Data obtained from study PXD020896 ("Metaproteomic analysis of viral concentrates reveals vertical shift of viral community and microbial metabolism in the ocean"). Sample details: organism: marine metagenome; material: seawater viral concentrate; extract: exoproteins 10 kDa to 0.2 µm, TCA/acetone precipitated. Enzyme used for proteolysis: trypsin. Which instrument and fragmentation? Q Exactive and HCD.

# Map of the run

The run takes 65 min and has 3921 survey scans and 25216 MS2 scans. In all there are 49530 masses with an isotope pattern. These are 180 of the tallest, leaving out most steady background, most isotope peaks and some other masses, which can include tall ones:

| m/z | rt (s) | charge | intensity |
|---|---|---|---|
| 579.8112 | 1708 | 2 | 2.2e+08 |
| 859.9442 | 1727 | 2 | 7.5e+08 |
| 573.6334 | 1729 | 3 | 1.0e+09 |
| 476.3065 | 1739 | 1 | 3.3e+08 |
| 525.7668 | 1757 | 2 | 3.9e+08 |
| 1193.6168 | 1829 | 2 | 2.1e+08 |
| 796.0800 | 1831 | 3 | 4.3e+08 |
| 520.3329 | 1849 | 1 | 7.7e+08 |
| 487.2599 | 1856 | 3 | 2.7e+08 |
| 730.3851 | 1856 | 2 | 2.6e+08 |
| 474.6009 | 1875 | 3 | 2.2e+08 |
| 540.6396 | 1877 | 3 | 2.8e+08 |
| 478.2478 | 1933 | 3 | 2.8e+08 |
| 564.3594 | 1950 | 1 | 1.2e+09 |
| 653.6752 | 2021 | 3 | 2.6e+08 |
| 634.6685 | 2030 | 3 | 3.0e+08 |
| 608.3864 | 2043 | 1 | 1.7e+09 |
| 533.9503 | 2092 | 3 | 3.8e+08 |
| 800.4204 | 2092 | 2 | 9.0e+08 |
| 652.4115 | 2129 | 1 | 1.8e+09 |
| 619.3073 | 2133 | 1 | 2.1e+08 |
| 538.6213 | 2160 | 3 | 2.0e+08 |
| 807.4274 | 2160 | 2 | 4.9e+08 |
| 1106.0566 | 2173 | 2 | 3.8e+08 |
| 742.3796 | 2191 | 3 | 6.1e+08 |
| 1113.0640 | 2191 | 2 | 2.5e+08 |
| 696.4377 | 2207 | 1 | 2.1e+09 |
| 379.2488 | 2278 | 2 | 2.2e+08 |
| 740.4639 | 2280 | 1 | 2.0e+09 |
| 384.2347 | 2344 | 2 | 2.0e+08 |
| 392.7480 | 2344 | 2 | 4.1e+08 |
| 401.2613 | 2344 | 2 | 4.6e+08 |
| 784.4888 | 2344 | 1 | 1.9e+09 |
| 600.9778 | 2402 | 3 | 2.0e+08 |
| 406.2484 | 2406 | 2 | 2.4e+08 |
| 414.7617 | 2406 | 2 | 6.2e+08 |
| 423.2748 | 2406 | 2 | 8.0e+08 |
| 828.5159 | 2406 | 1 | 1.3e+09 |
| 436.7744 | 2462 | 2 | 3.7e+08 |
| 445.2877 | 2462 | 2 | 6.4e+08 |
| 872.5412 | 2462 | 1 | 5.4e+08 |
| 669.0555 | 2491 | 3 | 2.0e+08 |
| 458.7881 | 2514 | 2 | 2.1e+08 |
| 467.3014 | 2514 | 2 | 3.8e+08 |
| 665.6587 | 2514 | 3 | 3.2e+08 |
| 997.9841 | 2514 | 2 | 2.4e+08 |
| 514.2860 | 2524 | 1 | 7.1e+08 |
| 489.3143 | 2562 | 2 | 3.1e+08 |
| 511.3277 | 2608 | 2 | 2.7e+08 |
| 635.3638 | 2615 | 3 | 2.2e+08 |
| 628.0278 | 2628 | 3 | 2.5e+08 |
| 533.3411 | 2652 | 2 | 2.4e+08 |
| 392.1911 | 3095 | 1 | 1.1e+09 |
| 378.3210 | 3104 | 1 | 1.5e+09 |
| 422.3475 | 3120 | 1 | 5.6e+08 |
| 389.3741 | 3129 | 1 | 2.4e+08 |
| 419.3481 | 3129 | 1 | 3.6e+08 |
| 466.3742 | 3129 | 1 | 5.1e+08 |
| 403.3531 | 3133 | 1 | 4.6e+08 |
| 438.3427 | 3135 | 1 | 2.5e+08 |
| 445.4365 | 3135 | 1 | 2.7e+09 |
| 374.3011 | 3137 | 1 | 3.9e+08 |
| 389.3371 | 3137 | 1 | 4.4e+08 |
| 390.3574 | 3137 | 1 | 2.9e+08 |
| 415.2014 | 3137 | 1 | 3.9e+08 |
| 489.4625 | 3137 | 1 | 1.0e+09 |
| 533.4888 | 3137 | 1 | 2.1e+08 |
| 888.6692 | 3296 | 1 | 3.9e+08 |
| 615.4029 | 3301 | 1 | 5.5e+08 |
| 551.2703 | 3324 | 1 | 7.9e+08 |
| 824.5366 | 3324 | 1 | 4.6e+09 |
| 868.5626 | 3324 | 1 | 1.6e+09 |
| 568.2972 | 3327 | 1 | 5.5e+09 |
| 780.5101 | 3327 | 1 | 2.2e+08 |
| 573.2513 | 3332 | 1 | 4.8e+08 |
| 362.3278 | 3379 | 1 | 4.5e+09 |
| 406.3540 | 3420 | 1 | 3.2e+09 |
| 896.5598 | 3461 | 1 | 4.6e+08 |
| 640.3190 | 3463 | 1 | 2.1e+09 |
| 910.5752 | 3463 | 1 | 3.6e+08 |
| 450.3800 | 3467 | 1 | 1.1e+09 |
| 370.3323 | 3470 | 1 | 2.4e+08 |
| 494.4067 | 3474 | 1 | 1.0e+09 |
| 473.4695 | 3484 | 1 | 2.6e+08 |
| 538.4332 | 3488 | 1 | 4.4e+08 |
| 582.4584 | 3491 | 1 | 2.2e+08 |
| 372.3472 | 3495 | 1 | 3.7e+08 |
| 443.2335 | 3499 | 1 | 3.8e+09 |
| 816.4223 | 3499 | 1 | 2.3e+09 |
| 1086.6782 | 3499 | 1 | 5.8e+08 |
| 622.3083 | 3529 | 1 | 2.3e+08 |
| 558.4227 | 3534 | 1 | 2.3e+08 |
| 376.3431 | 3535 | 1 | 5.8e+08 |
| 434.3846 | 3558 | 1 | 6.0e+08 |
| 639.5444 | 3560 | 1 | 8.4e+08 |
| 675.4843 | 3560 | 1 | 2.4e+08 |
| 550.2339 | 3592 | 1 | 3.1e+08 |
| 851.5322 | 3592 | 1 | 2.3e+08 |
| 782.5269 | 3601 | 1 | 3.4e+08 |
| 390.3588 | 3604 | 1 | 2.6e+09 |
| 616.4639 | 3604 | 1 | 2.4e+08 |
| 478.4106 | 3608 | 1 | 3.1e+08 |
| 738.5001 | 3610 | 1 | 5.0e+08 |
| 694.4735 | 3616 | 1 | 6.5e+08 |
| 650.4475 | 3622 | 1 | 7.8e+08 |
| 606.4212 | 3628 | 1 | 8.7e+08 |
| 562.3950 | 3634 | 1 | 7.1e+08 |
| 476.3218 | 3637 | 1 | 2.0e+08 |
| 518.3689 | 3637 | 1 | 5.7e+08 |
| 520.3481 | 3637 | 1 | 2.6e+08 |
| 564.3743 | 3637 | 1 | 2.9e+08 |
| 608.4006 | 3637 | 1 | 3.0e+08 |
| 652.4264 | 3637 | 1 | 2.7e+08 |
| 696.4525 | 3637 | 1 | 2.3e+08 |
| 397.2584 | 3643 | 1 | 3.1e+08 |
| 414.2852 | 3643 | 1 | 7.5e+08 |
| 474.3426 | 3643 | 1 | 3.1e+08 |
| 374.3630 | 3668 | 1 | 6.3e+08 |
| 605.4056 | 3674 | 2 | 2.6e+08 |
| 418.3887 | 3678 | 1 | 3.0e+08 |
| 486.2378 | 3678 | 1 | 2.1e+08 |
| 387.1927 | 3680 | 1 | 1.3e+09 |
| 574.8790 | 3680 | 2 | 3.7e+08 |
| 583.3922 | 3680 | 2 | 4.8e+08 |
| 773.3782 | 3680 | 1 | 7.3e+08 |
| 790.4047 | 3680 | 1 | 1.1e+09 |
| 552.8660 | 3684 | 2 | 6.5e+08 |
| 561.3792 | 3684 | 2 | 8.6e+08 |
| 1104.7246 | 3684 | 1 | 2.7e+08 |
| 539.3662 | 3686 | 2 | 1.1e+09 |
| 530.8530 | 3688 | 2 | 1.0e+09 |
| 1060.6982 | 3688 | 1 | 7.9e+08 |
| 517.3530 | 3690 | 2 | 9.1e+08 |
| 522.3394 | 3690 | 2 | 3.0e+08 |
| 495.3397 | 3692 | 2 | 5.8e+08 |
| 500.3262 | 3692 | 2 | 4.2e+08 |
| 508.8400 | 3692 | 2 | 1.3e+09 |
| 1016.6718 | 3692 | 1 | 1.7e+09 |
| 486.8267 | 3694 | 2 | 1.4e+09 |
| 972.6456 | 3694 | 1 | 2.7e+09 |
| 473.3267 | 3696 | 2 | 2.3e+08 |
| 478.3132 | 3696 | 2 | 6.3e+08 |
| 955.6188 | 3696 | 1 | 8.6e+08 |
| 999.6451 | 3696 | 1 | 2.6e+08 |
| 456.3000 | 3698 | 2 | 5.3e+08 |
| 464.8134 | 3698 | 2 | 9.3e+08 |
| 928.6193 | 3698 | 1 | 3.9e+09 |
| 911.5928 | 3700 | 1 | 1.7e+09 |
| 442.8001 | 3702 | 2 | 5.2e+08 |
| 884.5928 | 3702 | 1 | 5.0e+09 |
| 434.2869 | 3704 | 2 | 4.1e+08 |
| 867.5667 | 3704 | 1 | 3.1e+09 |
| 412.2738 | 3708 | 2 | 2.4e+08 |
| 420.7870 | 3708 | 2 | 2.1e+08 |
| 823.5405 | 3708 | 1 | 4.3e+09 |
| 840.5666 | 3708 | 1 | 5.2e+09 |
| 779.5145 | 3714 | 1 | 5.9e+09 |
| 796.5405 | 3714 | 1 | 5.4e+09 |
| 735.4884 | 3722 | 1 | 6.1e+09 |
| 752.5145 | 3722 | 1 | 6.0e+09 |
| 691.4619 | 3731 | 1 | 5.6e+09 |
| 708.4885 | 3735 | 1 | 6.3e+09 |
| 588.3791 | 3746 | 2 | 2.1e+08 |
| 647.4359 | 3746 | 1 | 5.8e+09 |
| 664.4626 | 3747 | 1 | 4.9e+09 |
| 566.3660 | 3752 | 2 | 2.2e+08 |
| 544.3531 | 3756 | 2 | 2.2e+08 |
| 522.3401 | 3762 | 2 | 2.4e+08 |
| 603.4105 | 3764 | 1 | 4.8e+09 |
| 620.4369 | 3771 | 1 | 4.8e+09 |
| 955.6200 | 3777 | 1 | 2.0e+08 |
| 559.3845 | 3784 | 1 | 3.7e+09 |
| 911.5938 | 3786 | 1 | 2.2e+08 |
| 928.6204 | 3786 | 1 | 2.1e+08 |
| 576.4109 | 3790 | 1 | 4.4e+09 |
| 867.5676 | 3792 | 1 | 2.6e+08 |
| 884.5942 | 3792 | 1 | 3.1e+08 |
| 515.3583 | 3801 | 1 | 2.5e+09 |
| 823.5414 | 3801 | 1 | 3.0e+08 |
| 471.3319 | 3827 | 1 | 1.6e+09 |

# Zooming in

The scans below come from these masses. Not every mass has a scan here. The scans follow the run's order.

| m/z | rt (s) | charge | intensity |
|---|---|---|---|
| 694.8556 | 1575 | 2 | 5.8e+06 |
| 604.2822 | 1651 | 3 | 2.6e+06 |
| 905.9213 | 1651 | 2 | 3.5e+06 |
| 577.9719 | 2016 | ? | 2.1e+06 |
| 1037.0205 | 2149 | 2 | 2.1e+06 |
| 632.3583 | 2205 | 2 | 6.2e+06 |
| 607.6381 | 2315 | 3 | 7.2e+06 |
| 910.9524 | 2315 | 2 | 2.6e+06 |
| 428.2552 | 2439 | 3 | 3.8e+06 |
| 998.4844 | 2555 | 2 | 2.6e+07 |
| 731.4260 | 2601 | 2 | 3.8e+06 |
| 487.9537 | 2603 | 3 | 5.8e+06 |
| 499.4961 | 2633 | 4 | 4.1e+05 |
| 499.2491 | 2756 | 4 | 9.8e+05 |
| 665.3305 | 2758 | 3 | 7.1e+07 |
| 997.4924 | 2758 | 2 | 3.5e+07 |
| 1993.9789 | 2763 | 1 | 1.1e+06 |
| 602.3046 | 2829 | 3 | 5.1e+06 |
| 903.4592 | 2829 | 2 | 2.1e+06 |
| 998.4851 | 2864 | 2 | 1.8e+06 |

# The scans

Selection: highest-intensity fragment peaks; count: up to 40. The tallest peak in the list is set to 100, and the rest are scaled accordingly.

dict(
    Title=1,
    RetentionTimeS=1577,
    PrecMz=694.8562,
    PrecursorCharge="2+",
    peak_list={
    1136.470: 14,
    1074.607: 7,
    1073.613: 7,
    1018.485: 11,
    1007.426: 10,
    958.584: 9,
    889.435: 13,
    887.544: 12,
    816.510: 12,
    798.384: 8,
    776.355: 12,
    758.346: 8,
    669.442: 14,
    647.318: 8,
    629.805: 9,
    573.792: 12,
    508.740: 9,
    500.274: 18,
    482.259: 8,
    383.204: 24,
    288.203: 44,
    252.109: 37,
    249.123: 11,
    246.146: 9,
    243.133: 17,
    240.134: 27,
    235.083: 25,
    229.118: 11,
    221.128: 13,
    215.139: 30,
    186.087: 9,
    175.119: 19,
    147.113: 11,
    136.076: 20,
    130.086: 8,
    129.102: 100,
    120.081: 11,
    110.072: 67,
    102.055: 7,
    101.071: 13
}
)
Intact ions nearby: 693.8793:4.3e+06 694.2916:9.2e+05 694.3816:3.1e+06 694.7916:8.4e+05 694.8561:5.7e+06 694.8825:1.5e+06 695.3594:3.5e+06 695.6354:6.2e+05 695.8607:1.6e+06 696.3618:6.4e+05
Fragment assignments: 102.055 imm. E; 110.072 imm. H; 136.076 imm. Y; 215.139 a2; 229.118 y2-17; 243.133 b2; 246.146 y2; 383.204 y3; 482.259 b4-18; 500.274 b4; 573.792 y9(2+); 629.805 y10-17(2+); 647.318 y5; 758.346 y6-18; 776.355 y6; 889.435 y7; 1018.485 y8
Best match: LEKEIETYHNL, 99%

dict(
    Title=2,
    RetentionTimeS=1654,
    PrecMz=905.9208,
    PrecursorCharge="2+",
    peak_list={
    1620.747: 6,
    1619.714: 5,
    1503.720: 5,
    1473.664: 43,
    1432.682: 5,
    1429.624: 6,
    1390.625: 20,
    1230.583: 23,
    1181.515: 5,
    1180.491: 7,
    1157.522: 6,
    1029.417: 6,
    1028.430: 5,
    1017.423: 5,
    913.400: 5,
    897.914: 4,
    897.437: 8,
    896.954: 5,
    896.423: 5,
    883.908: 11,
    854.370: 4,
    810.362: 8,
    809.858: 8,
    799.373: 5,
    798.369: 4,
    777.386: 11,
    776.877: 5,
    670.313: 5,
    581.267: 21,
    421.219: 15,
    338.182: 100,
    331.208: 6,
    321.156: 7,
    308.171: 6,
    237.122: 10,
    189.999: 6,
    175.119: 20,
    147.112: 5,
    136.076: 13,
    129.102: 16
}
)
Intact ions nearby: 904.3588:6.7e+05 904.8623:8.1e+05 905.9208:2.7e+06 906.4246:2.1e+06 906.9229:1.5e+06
Fragment assignments: 136.076 imm. Y; 175.119 y1; 237.122 a2; 321.156 y2-17; 338.182 y2; 421.219 b3; 581.267 y4; 777.386 b6-17; 809.858 b13-18(2+); 810.362 b13-18(2+) 13C; 854.370 y7; 1017.423 y8; 1180.491 y9; 1230.583 b10; 1390.625 y11; 1473.664 b12; 1619.714 b13-17
Best match: TYRPLYYTGDQDYR, 99%

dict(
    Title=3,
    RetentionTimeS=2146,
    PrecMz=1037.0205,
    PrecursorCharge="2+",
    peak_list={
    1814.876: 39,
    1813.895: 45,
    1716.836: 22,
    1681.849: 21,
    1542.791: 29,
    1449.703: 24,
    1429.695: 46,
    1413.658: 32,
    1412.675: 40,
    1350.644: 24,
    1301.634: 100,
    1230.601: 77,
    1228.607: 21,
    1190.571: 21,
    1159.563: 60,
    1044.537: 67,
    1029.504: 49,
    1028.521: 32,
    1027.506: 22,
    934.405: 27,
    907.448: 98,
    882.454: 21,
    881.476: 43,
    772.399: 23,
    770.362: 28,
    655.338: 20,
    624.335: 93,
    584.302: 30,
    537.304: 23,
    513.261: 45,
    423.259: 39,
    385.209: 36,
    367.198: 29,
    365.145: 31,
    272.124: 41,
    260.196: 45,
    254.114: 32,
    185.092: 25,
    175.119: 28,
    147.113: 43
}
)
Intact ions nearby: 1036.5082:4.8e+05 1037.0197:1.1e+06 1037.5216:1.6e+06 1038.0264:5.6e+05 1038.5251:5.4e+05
Fragment assignments: 147.113 y1; 185.092 internal PS; 254.114 internal PSS-18; 260.196 y2; 272.124 internal PSS; 365.145 internal SNY; 385.209 internal PSSL; 423.259 y3; 537.304 y4; 584.302 internal PSSLQA; 624.335 y5; 772.399 b7; 881.476 y8; 907.448 y17(2+); 1027.506 y9-17; 1029.504 b10; 1044.537 y9; 1159.563 y10; 1230.601 y11; 1301.634 y12; 1350.644 b13; 1412.675 y13-17; 1429.695 y13; 1449.703 b14; 1542.791 y14; 1716.836 y16; 1813.895 y17
Best match: KMPSSLQAADYSAVSNYIK, 99%

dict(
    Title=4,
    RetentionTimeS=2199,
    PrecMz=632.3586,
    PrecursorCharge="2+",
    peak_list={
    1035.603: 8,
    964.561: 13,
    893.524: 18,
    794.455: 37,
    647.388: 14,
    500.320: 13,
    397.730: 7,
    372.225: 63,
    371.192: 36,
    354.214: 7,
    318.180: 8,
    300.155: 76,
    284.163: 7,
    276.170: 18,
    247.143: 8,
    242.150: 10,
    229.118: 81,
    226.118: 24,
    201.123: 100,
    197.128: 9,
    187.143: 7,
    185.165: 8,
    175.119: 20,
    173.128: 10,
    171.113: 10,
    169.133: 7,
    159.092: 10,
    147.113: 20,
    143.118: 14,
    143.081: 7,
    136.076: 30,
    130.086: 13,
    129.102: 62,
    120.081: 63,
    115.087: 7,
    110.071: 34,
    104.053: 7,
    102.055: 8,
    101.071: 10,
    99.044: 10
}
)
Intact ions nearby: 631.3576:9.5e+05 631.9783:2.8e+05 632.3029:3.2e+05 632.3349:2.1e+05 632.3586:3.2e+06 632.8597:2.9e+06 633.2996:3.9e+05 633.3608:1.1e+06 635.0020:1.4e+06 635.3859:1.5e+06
Fragment assignments: 101.071 imm. Q; 115.087 internal AA-28; 120.081 imm. F; 129.102 y1-18; 130.086 y1-17; 143.081 internal AA; 143.118 internal AV-28; 147.113 y1; 171.113 internal AV; 201.123 a2; 226.118 internal PQ; 229.118 b2; 242.150 internal AAV; 247.143 internal VF; 276.170 internal FK; 300.155 b3; 318.180 internal AVF; 354.214 y3-18; 371.192 b4; 372.225 y3; 397.730 y6(2+); 500.320 y4; 647.388 y5; 794.455 y6; 893.524 y7; 964.561 y8; 1035.603 y9
Best match: DLAAVFFKPQK, 99%

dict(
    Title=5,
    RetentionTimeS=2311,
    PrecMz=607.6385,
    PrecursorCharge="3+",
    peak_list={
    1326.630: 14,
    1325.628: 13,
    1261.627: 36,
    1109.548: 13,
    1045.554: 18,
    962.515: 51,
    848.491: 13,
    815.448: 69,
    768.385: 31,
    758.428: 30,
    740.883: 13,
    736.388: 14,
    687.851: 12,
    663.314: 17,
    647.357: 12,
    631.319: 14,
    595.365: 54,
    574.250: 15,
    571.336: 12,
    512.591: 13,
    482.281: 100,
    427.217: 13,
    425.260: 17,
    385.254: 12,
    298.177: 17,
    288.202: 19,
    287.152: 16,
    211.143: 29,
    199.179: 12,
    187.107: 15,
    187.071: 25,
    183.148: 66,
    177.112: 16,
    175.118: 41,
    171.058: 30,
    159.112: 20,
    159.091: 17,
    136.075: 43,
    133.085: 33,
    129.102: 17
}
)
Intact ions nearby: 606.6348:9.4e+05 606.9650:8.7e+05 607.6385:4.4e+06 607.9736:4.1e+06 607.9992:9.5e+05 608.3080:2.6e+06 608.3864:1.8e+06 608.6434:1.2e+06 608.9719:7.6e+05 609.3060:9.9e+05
Fragment assignments: 136.075 imm. Y; 175.118 y1; 183.148 internal PL-28; 187.071 b2; 211.143 internal PL; 288.202 y2; 298.177 internal PLS; 425.260 y3; 427.217 internal PLSE; 482.281 y4; 512.591 y13(3+); 574.250 internal PLSEM(+15.99); 595.365 y5; 631.319 y11-64(2+); 663.314 y11(2+); 736.388 y13-64(2+); 758.428 y6; 768.385 y13(2+); 815.448 y7; 962.515 y8; 1045.554 y9-64; 1109.548 y9; 1261.627 y11-64; 1325.628 y11; 1326.630 y11 13C
Best match: ADVPLSEM(+15.99)FGYIGHLR, 99%

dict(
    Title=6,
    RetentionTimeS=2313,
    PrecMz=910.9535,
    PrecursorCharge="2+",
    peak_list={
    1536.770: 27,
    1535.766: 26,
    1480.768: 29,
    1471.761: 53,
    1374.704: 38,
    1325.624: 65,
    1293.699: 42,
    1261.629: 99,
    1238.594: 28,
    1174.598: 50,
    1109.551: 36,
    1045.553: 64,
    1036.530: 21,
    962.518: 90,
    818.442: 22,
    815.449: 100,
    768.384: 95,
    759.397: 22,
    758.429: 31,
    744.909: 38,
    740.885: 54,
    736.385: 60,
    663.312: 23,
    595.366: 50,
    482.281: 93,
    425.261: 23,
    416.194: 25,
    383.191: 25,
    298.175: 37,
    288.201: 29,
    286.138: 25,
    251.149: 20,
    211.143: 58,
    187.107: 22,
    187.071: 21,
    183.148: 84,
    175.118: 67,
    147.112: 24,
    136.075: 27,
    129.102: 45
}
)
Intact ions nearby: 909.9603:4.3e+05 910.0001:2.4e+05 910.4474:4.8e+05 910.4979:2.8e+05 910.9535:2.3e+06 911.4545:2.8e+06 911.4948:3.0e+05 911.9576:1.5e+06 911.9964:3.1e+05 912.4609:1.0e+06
The same neutral mass as scan 5, in a different charge state and at about the same time. The peaks in common include scan 5's y5, y6, y7, y8, y9, y11, y11(2+) and y13(2+).
Fragment assignments: 136.075 imm. Y; 175.118 y1; 183.148 internal PL-28; 187.071 b2; 211.143 internal PL; 251.149 internal HL; 286.138 b3; 288.201 y2; 298.175 internal PLS; 383.191 b4; 425.261 y3; 482.281 y4; 595.366 y5; 663.312 y11(2+); 736.385 y13-64(2+); 758.429 y6; 768.384 y13(2+); 815.449 y7; 962.518 y8; 1045.553 y9-64; 1109.551 y9; 1174.598 y10-64; 1238.594 y10; 1261.629 y11-64; 1325.624 y11; 1374.704 y12-64; 1471.761 y13-64; 1535.766 y13; 1536.770 y13 13C
Best match: ADVPLSEM(+15.99)FGYIGHLR, 99%

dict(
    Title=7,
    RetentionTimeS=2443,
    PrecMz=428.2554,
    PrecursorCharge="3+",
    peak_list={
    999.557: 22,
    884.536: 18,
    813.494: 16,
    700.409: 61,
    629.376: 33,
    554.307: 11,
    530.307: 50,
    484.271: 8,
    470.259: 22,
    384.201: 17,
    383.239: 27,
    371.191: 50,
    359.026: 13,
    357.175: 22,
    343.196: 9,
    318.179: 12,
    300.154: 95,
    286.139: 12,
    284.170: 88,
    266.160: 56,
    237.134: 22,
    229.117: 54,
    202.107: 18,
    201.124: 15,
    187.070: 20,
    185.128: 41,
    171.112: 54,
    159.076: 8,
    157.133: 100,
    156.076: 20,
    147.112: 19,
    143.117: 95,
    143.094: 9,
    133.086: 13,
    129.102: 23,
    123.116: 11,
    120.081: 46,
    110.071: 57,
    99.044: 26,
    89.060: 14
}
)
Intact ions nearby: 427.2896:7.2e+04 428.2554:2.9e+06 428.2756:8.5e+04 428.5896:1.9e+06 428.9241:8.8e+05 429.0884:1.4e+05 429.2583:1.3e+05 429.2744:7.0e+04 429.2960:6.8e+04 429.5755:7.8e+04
Fragment assignments: 300.154 b3; 470.259 b5; 700.409 y6; 813.494 y7; 884.536 y8
Best match: ELGVAIERLPVS, 50%

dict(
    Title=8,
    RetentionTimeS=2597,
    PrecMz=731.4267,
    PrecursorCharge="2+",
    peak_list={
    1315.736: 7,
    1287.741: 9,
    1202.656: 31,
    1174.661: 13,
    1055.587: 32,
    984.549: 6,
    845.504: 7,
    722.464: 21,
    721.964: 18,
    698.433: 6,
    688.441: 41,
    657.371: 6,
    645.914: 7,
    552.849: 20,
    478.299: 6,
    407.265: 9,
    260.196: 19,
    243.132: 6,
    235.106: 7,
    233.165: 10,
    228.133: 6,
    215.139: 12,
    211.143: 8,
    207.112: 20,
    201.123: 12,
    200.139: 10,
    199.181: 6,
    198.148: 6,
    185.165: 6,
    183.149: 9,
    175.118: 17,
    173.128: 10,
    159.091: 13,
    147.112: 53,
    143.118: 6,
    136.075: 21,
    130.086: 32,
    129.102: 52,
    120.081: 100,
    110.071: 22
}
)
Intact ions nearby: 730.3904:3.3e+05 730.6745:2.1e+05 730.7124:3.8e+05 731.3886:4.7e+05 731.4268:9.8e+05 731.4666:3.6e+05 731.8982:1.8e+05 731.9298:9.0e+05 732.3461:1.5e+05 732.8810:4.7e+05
Fragment assignments: 120.081 imm. F; 129.102 y1-18; 130.086 y1-17; 147.112 y1; 183.149 internal PI-28; 211.143 internal PI; 215.139 a2; 243.132 b2; 260.196 y2; 407.265 y3; 478.299 y4; 552.849 y9(2+); 688.441 y6; 984.549 b8; 1055.587 b9; 1174.661 a10; 1202.656 b10; 1287.741 a11; 1315.736 b11
Best match: LEDIRFPIAFIK, 99%

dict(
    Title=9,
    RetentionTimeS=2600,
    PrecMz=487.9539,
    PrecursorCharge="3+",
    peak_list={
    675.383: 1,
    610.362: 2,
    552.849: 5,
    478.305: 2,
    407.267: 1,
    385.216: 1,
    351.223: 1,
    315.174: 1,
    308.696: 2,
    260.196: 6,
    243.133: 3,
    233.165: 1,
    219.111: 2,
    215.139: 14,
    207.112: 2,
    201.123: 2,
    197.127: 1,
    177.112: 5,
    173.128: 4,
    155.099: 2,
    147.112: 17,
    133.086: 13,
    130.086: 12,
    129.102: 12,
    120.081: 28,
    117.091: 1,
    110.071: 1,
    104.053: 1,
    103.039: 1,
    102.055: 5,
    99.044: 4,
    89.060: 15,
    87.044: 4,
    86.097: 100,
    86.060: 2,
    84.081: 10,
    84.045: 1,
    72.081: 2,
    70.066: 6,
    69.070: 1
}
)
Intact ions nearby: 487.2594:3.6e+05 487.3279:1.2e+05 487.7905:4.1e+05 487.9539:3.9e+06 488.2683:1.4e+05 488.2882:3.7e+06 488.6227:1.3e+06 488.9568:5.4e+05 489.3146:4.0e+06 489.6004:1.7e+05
The same neutral mass as scan 8, at another charge and at about the same time. Recurring here: that scan's b2, y1, y2, y3, y4 and y9(2+).
Fragment assignments: 70.066 imm. P; 84.045 imm. E-18; 84.081 imm. K-17; 86.097 imm. L/I; 102.055 imm. E; 120.081 imm. F; 129.102 y1-18; 130.086 y1-17; 147.112 y1; 215.139 a2; 219.111 internal AF; 243.133 b2; 260.196 y2; 385.216 internal DIR; 407.267 y3; 478.305 y4; 552.849 y9(2+); 610.362 y10(2+)
Best match: LEDIRFPIAFIK, 99%

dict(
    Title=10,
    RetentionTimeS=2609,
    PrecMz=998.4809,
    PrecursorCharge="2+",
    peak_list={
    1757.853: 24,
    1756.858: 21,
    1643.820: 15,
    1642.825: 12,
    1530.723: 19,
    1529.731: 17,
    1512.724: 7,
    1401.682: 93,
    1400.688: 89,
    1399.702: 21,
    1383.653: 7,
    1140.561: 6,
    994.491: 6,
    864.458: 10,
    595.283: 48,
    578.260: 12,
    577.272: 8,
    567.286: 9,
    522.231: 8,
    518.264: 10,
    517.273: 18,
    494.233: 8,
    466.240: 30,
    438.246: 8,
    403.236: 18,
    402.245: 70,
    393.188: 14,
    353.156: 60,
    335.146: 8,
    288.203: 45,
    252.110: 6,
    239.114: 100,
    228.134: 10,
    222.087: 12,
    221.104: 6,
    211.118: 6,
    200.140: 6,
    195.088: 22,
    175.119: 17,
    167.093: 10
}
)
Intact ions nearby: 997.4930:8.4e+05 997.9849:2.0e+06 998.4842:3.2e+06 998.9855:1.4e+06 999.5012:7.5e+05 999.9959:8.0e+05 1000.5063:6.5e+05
Fragment assignments: 175.119 y1; 200.140 internal NL-28; 211.118 a2; 221.104 b2-18; 228.134 internal NL; 239.114 b2; 252.110 internal HN; 288.203 y2; 335.146 b3-18; 353.156 b3; 438.246 a4; 466.240 b4; 494.233 internal HNLE; 517.273 y4; 567.286 a5; 577.272 b5-18; 578.260 b5-17; 595.283 b5; 864.458 y7; 1140.561 y9; 1383.653 y11-17; 1400.688 y11; 1401.682 y11 13C; 1529.731 y12; 1530.723 y12 13C; 1642.825 y13; 1643.820 y13 13C; 1756.858 y14; 1757.853 y14 13C
Best match: THNLEPYFESFINN(+0.98)LR picked at isotope +1, 50% / THNLEPYFESFIN(+0.98)N(+0.98)LR, 20% / THNLEPYFESFIN(+0.98)NLR picked at isotope +1, 5%
A deamidated peptide is hard to tell from a heavier isotope of the unmodified one.

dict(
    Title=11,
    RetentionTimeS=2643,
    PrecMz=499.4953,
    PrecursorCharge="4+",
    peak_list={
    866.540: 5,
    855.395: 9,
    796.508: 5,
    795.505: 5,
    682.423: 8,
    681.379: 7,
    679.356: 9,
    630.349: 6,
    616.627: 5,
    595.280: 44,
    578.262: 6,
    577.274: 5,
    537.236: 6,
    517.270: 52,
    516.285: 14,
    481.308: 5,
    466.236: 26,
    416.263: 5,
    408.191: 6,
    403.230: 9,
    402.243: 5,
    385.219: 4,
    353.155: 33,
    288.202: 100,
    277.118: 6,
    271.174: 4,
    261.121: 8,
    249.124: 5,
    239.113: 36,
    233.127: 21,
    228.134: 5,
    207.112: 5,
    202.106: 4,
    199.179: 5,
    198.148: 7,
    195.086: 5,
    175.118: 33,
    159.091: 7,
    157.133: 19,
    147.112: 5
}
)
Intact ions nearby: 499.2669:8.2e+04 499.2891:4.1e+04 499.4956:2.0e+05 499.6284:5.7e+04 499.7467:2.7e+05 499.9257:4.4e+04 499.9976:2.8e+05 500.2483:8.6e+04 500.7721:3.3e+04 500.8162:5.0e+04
Fragment assignments: 175.118 y1; 228.134 internal NL; 233.127 internal PY-28; 239.113 b2; 249.124 internal FE-28; 261.121 internal PY; 271.174 y2-17; 277.118 internal FE; 288.202 y2; 353.155 b3; 385.219 y3-18; 403.230 y3; 408.191 internal PYF; 466.236 b4; 517.270 y4; 537.236 internal EPYF; 577.274 b5-18; 595.280 b5; 630.349 y5; 855.395 b7
Best match: THNLEPYFESFINN(+0.98)LR, 70% / THNLEPYFESFIN(+0.98)NLR, 25%
Same sequence; the site is what is uncertain.

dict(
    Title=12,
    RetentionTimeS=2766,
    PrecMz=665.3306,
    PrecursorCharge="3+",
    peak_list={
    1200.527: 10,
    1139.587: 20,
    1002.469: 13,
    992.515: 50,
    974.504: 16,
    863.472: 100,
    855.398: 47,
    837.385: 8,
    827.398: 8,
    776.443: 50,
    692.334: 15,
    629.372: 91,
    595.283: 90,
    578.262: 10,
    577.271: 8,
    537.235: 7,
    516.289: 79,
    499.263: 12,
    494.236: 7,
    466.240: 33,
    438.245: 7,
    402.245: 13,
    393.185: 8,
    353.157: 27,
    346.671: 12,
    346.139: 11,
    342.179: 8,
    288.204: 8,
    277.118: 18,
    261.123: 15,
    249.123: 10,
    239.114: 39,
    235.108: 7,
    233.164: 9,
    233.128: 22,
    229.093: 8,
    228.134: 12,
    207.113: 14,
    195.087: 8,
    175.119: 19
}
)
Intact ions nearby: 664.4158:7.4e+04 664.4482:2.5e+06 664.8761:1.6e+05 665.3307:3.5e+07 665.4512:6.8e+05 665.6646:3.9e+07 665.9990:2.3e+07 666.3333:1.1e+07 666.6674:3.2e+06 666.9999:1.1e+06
Fragment assignments: 175.119 y1; 207.113 internal SF-28; 228.134 internal NL; 229.093 internal NN; 233.128 internal PY-28; 235.108 internal SF; 239.114 b2; 249.123 internal FE-28; 261.123 internal PY; 277.118 internal FE; 288.204 y2; 342.179 internal INN; 346.671 b6(2+); 353.157 b3; 402.245 y3; 438.245 a4; 466.240 b4; 494.236 internal HNLE; 499.263 y4-17; 516.289 y4; 537.235 internal EPYF; 577.271 b5-18; 578.262 b5-17; 595.283 b5; 629.372 y5; 692.334 b6; 776.443 y6; 827.398 a7; 837.385 b7-18; 855.398 b7; 863.472 y7; 974.504 y8-18; 992.515 y8; 1002.469 b8; 1139.587 y9; 1200.527 b10-18
Best match: THNLEPYFESFINNLR, 99%

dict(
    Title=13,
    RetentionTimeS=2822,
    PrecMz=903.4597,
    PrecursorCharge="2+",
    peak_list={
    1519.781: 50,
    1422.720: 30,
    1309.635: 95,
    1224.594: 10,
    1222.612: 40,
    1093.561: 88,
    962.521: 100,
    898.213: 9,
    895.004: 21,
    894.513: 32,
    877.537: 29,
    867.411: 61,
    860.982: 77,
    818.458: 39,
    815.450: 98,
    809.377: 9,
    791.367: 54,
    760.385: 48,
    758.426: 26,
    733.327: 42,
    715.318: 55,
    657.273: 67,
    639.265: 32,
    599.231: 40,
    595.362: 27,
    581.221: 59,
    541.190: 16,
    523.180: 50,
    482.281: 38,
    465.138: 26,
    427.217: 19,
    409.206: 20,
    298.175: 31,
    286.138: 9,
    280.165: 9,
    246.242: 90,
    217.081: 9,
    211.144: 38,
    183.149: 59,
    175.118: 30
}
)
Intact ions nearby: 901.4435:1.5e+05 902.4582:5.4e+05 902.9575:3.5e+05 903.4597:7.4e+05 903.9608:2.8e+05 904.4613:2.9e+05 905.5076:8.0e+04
Fragment assignments: 175.118 y1; 183.149 internal PL-28; 211.144 internal PL; 217.081 internal SE; 280.165 internal PLS-18; 286.138 b3; 298.175 internal PLS; 427.217 internal PLSE; 482.281 y4; 595.362 y5; 758.426 y6; 760.385 y13(2+); 815.450 y7; 962.521 y8; 1093.561 y9; 1222.612 y10; 1309.635 y11; 1422.720 y12; 1519.781 y13
Best match: ADVPLSEMFGYIGHLR picked at isotope +1, 99%

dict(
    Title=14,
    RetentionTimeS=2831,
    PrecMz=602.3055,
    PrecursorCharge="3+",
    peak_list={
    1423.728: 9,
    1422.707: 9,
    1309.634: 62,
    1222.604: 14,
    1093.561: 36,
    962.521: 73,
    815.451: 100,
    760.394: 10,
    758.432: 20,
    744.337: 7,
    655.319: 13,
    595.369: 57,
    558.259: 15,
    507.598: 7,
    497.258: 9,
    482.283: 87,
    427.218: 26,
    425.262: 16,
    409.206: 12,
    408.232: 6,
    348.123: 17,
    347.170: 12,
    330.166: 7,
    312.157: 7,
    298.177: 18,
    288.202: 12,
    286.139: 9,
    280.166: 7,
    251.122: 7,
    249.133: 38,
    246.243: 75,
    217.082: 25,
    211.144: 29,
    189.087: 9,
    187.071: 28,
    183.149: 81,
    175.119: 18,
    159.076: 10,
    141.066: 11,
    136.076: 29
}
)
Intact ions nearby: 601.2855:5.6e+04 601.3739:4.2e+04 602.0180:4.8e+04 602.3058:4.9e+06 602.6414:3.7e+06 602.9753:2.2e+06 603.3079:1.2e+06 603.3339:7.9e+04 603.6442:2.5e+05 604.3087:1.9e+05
Against scan 6, the neutral mass is about 16.00 Da lighter. Recurring here: that scan's y1, y2, y3, y4, y5, y6, y7 and y8. Shifted by that mass, divided by the ion's charge: scan 6's y9 to 1093.561, y10 to 1222.604, y11 to 1309.634, y11(2+) to 655.319, y13(2+) to 760.394.
Fragment assignments: 136.076 imm. Y; 159.076 a2; 175.119 y1; 183.149 internal PL-28; 187.071 b2; 189.087 internal SE-28; 211.144 internal PL; 217.082 internal SE; 280.166 internal PLS-18; 286.139 b3; 288.202 y2; 298.177 internal PLS; 312.157 internal DVP; 330.166 internal LSE; 348.123 internal SEM; 408.232 y7(2+); 425.262 y3; 427.218 internal PLSE; 482.283 y4; 558.259 internal PLSEM; 595.369 y5; 655.319 y11(2+); 758.432 y6; 760.394 y13(2+); 815.451 y7; 962.521 y8; 1093.561 y9; 1222.604 y10; 1309.634 y11; 1422.707 y12
Best match: ADVPLSEMFGYIGHLR, 99%

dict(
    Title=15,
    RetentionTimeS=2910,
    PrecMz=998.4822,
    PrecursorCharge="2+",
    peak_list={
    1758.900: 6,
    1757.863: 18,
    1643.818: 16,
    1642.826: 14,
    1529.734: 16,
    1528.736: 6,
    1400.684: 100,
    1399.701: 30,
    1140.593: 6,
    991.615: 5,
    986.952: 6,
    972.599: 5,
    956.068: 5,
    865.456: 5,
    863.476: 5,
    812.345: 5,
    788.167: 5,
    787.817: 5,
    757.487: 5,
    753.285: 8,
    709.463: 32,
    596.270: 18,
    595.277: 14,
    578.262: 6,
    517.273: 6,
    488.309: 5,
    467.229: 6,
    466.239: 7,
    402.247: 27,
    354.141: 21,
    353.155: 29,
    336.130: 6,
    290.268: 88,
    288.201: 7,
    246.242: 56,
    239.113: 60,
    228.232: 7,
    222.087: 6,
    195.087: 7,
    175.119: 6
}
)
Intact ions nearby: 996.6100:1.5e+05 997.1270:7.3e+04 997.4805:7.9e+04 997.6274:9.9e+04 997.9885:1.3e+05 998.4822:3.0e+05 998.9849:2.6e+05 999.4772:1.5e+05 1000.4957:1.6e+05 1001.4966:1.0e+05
Compared with scan 12, the neutral mass is about 1.98 Da heavier. Shared peaks include scan 12's b2, y1, y2 and y3.
Fragment assignments: 175.119 y1; 239.113 b2; 288.201 y2; 336.130 b3-18; 354.141 b3; 402.247 y3; 467.229 b4; 517.273 y4; 578.262 b5-18; 596.270 b5; 1400.684 y11; 1529.734 y12; 1642.826 y13; 1643.818 y13 13C; 1757.863 y14
Best match: THN(+0.98)LEPYFESFIN(+0.98)NLR, 85%

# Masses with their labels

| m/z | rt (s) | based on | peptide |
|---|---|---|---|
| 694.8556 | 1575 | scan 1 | LEKEIETYHNL |
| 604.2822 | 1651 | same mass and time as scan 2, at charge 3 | TYRPLYYTGDQDYR |
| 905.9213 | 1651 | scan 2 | TYRPLYYTGDQDYR |
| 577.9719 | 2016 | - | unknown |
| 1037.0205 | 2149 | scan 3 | KMPSSLQAADYSAVSNYIK |
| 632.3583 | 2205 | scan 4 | DLAAVFFKPQK |
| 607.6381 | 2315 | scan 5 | ADVPLSEM(+15.99)FGYIGHLR |
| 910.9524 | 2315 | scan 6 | ADVPLSEM(+15.99)FGYIGHLR |
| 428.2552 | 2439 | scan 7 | ELGVAIERLPVS (only a guess) |
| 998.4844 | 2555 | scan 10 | THNLEPYFESFINN(+0.98)LR picked at isotope +1 (uncertain) |
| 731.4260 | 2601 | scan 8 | LEDIRFPIAFIK |
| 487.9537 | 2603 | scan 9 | LEDIRFPIAFIK |
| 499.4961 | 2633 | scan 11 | THNLEPYFESFINN(+0.98)LR (site uncertain) |
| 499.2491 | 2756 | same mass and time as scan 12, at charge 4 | THNLEPYFESFINNLR |
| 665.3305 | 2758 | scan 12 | THNLEPYFESFINNLR |
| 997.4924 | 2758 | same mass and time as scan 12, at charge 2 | THNLEPYFESFINNLR |
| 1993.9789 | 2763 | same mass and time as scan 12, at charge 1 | THNLEPYFESFINNLR |
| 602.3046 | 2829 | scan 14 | ADVPLSEMFGYIGHLR |
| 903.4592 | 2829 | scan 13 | ADVPLSEMFGYIGHLR picked at isotope +1 |
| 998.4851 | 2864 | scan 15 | THN(+0.98)LEPYFESFIN(+0.98)NLR |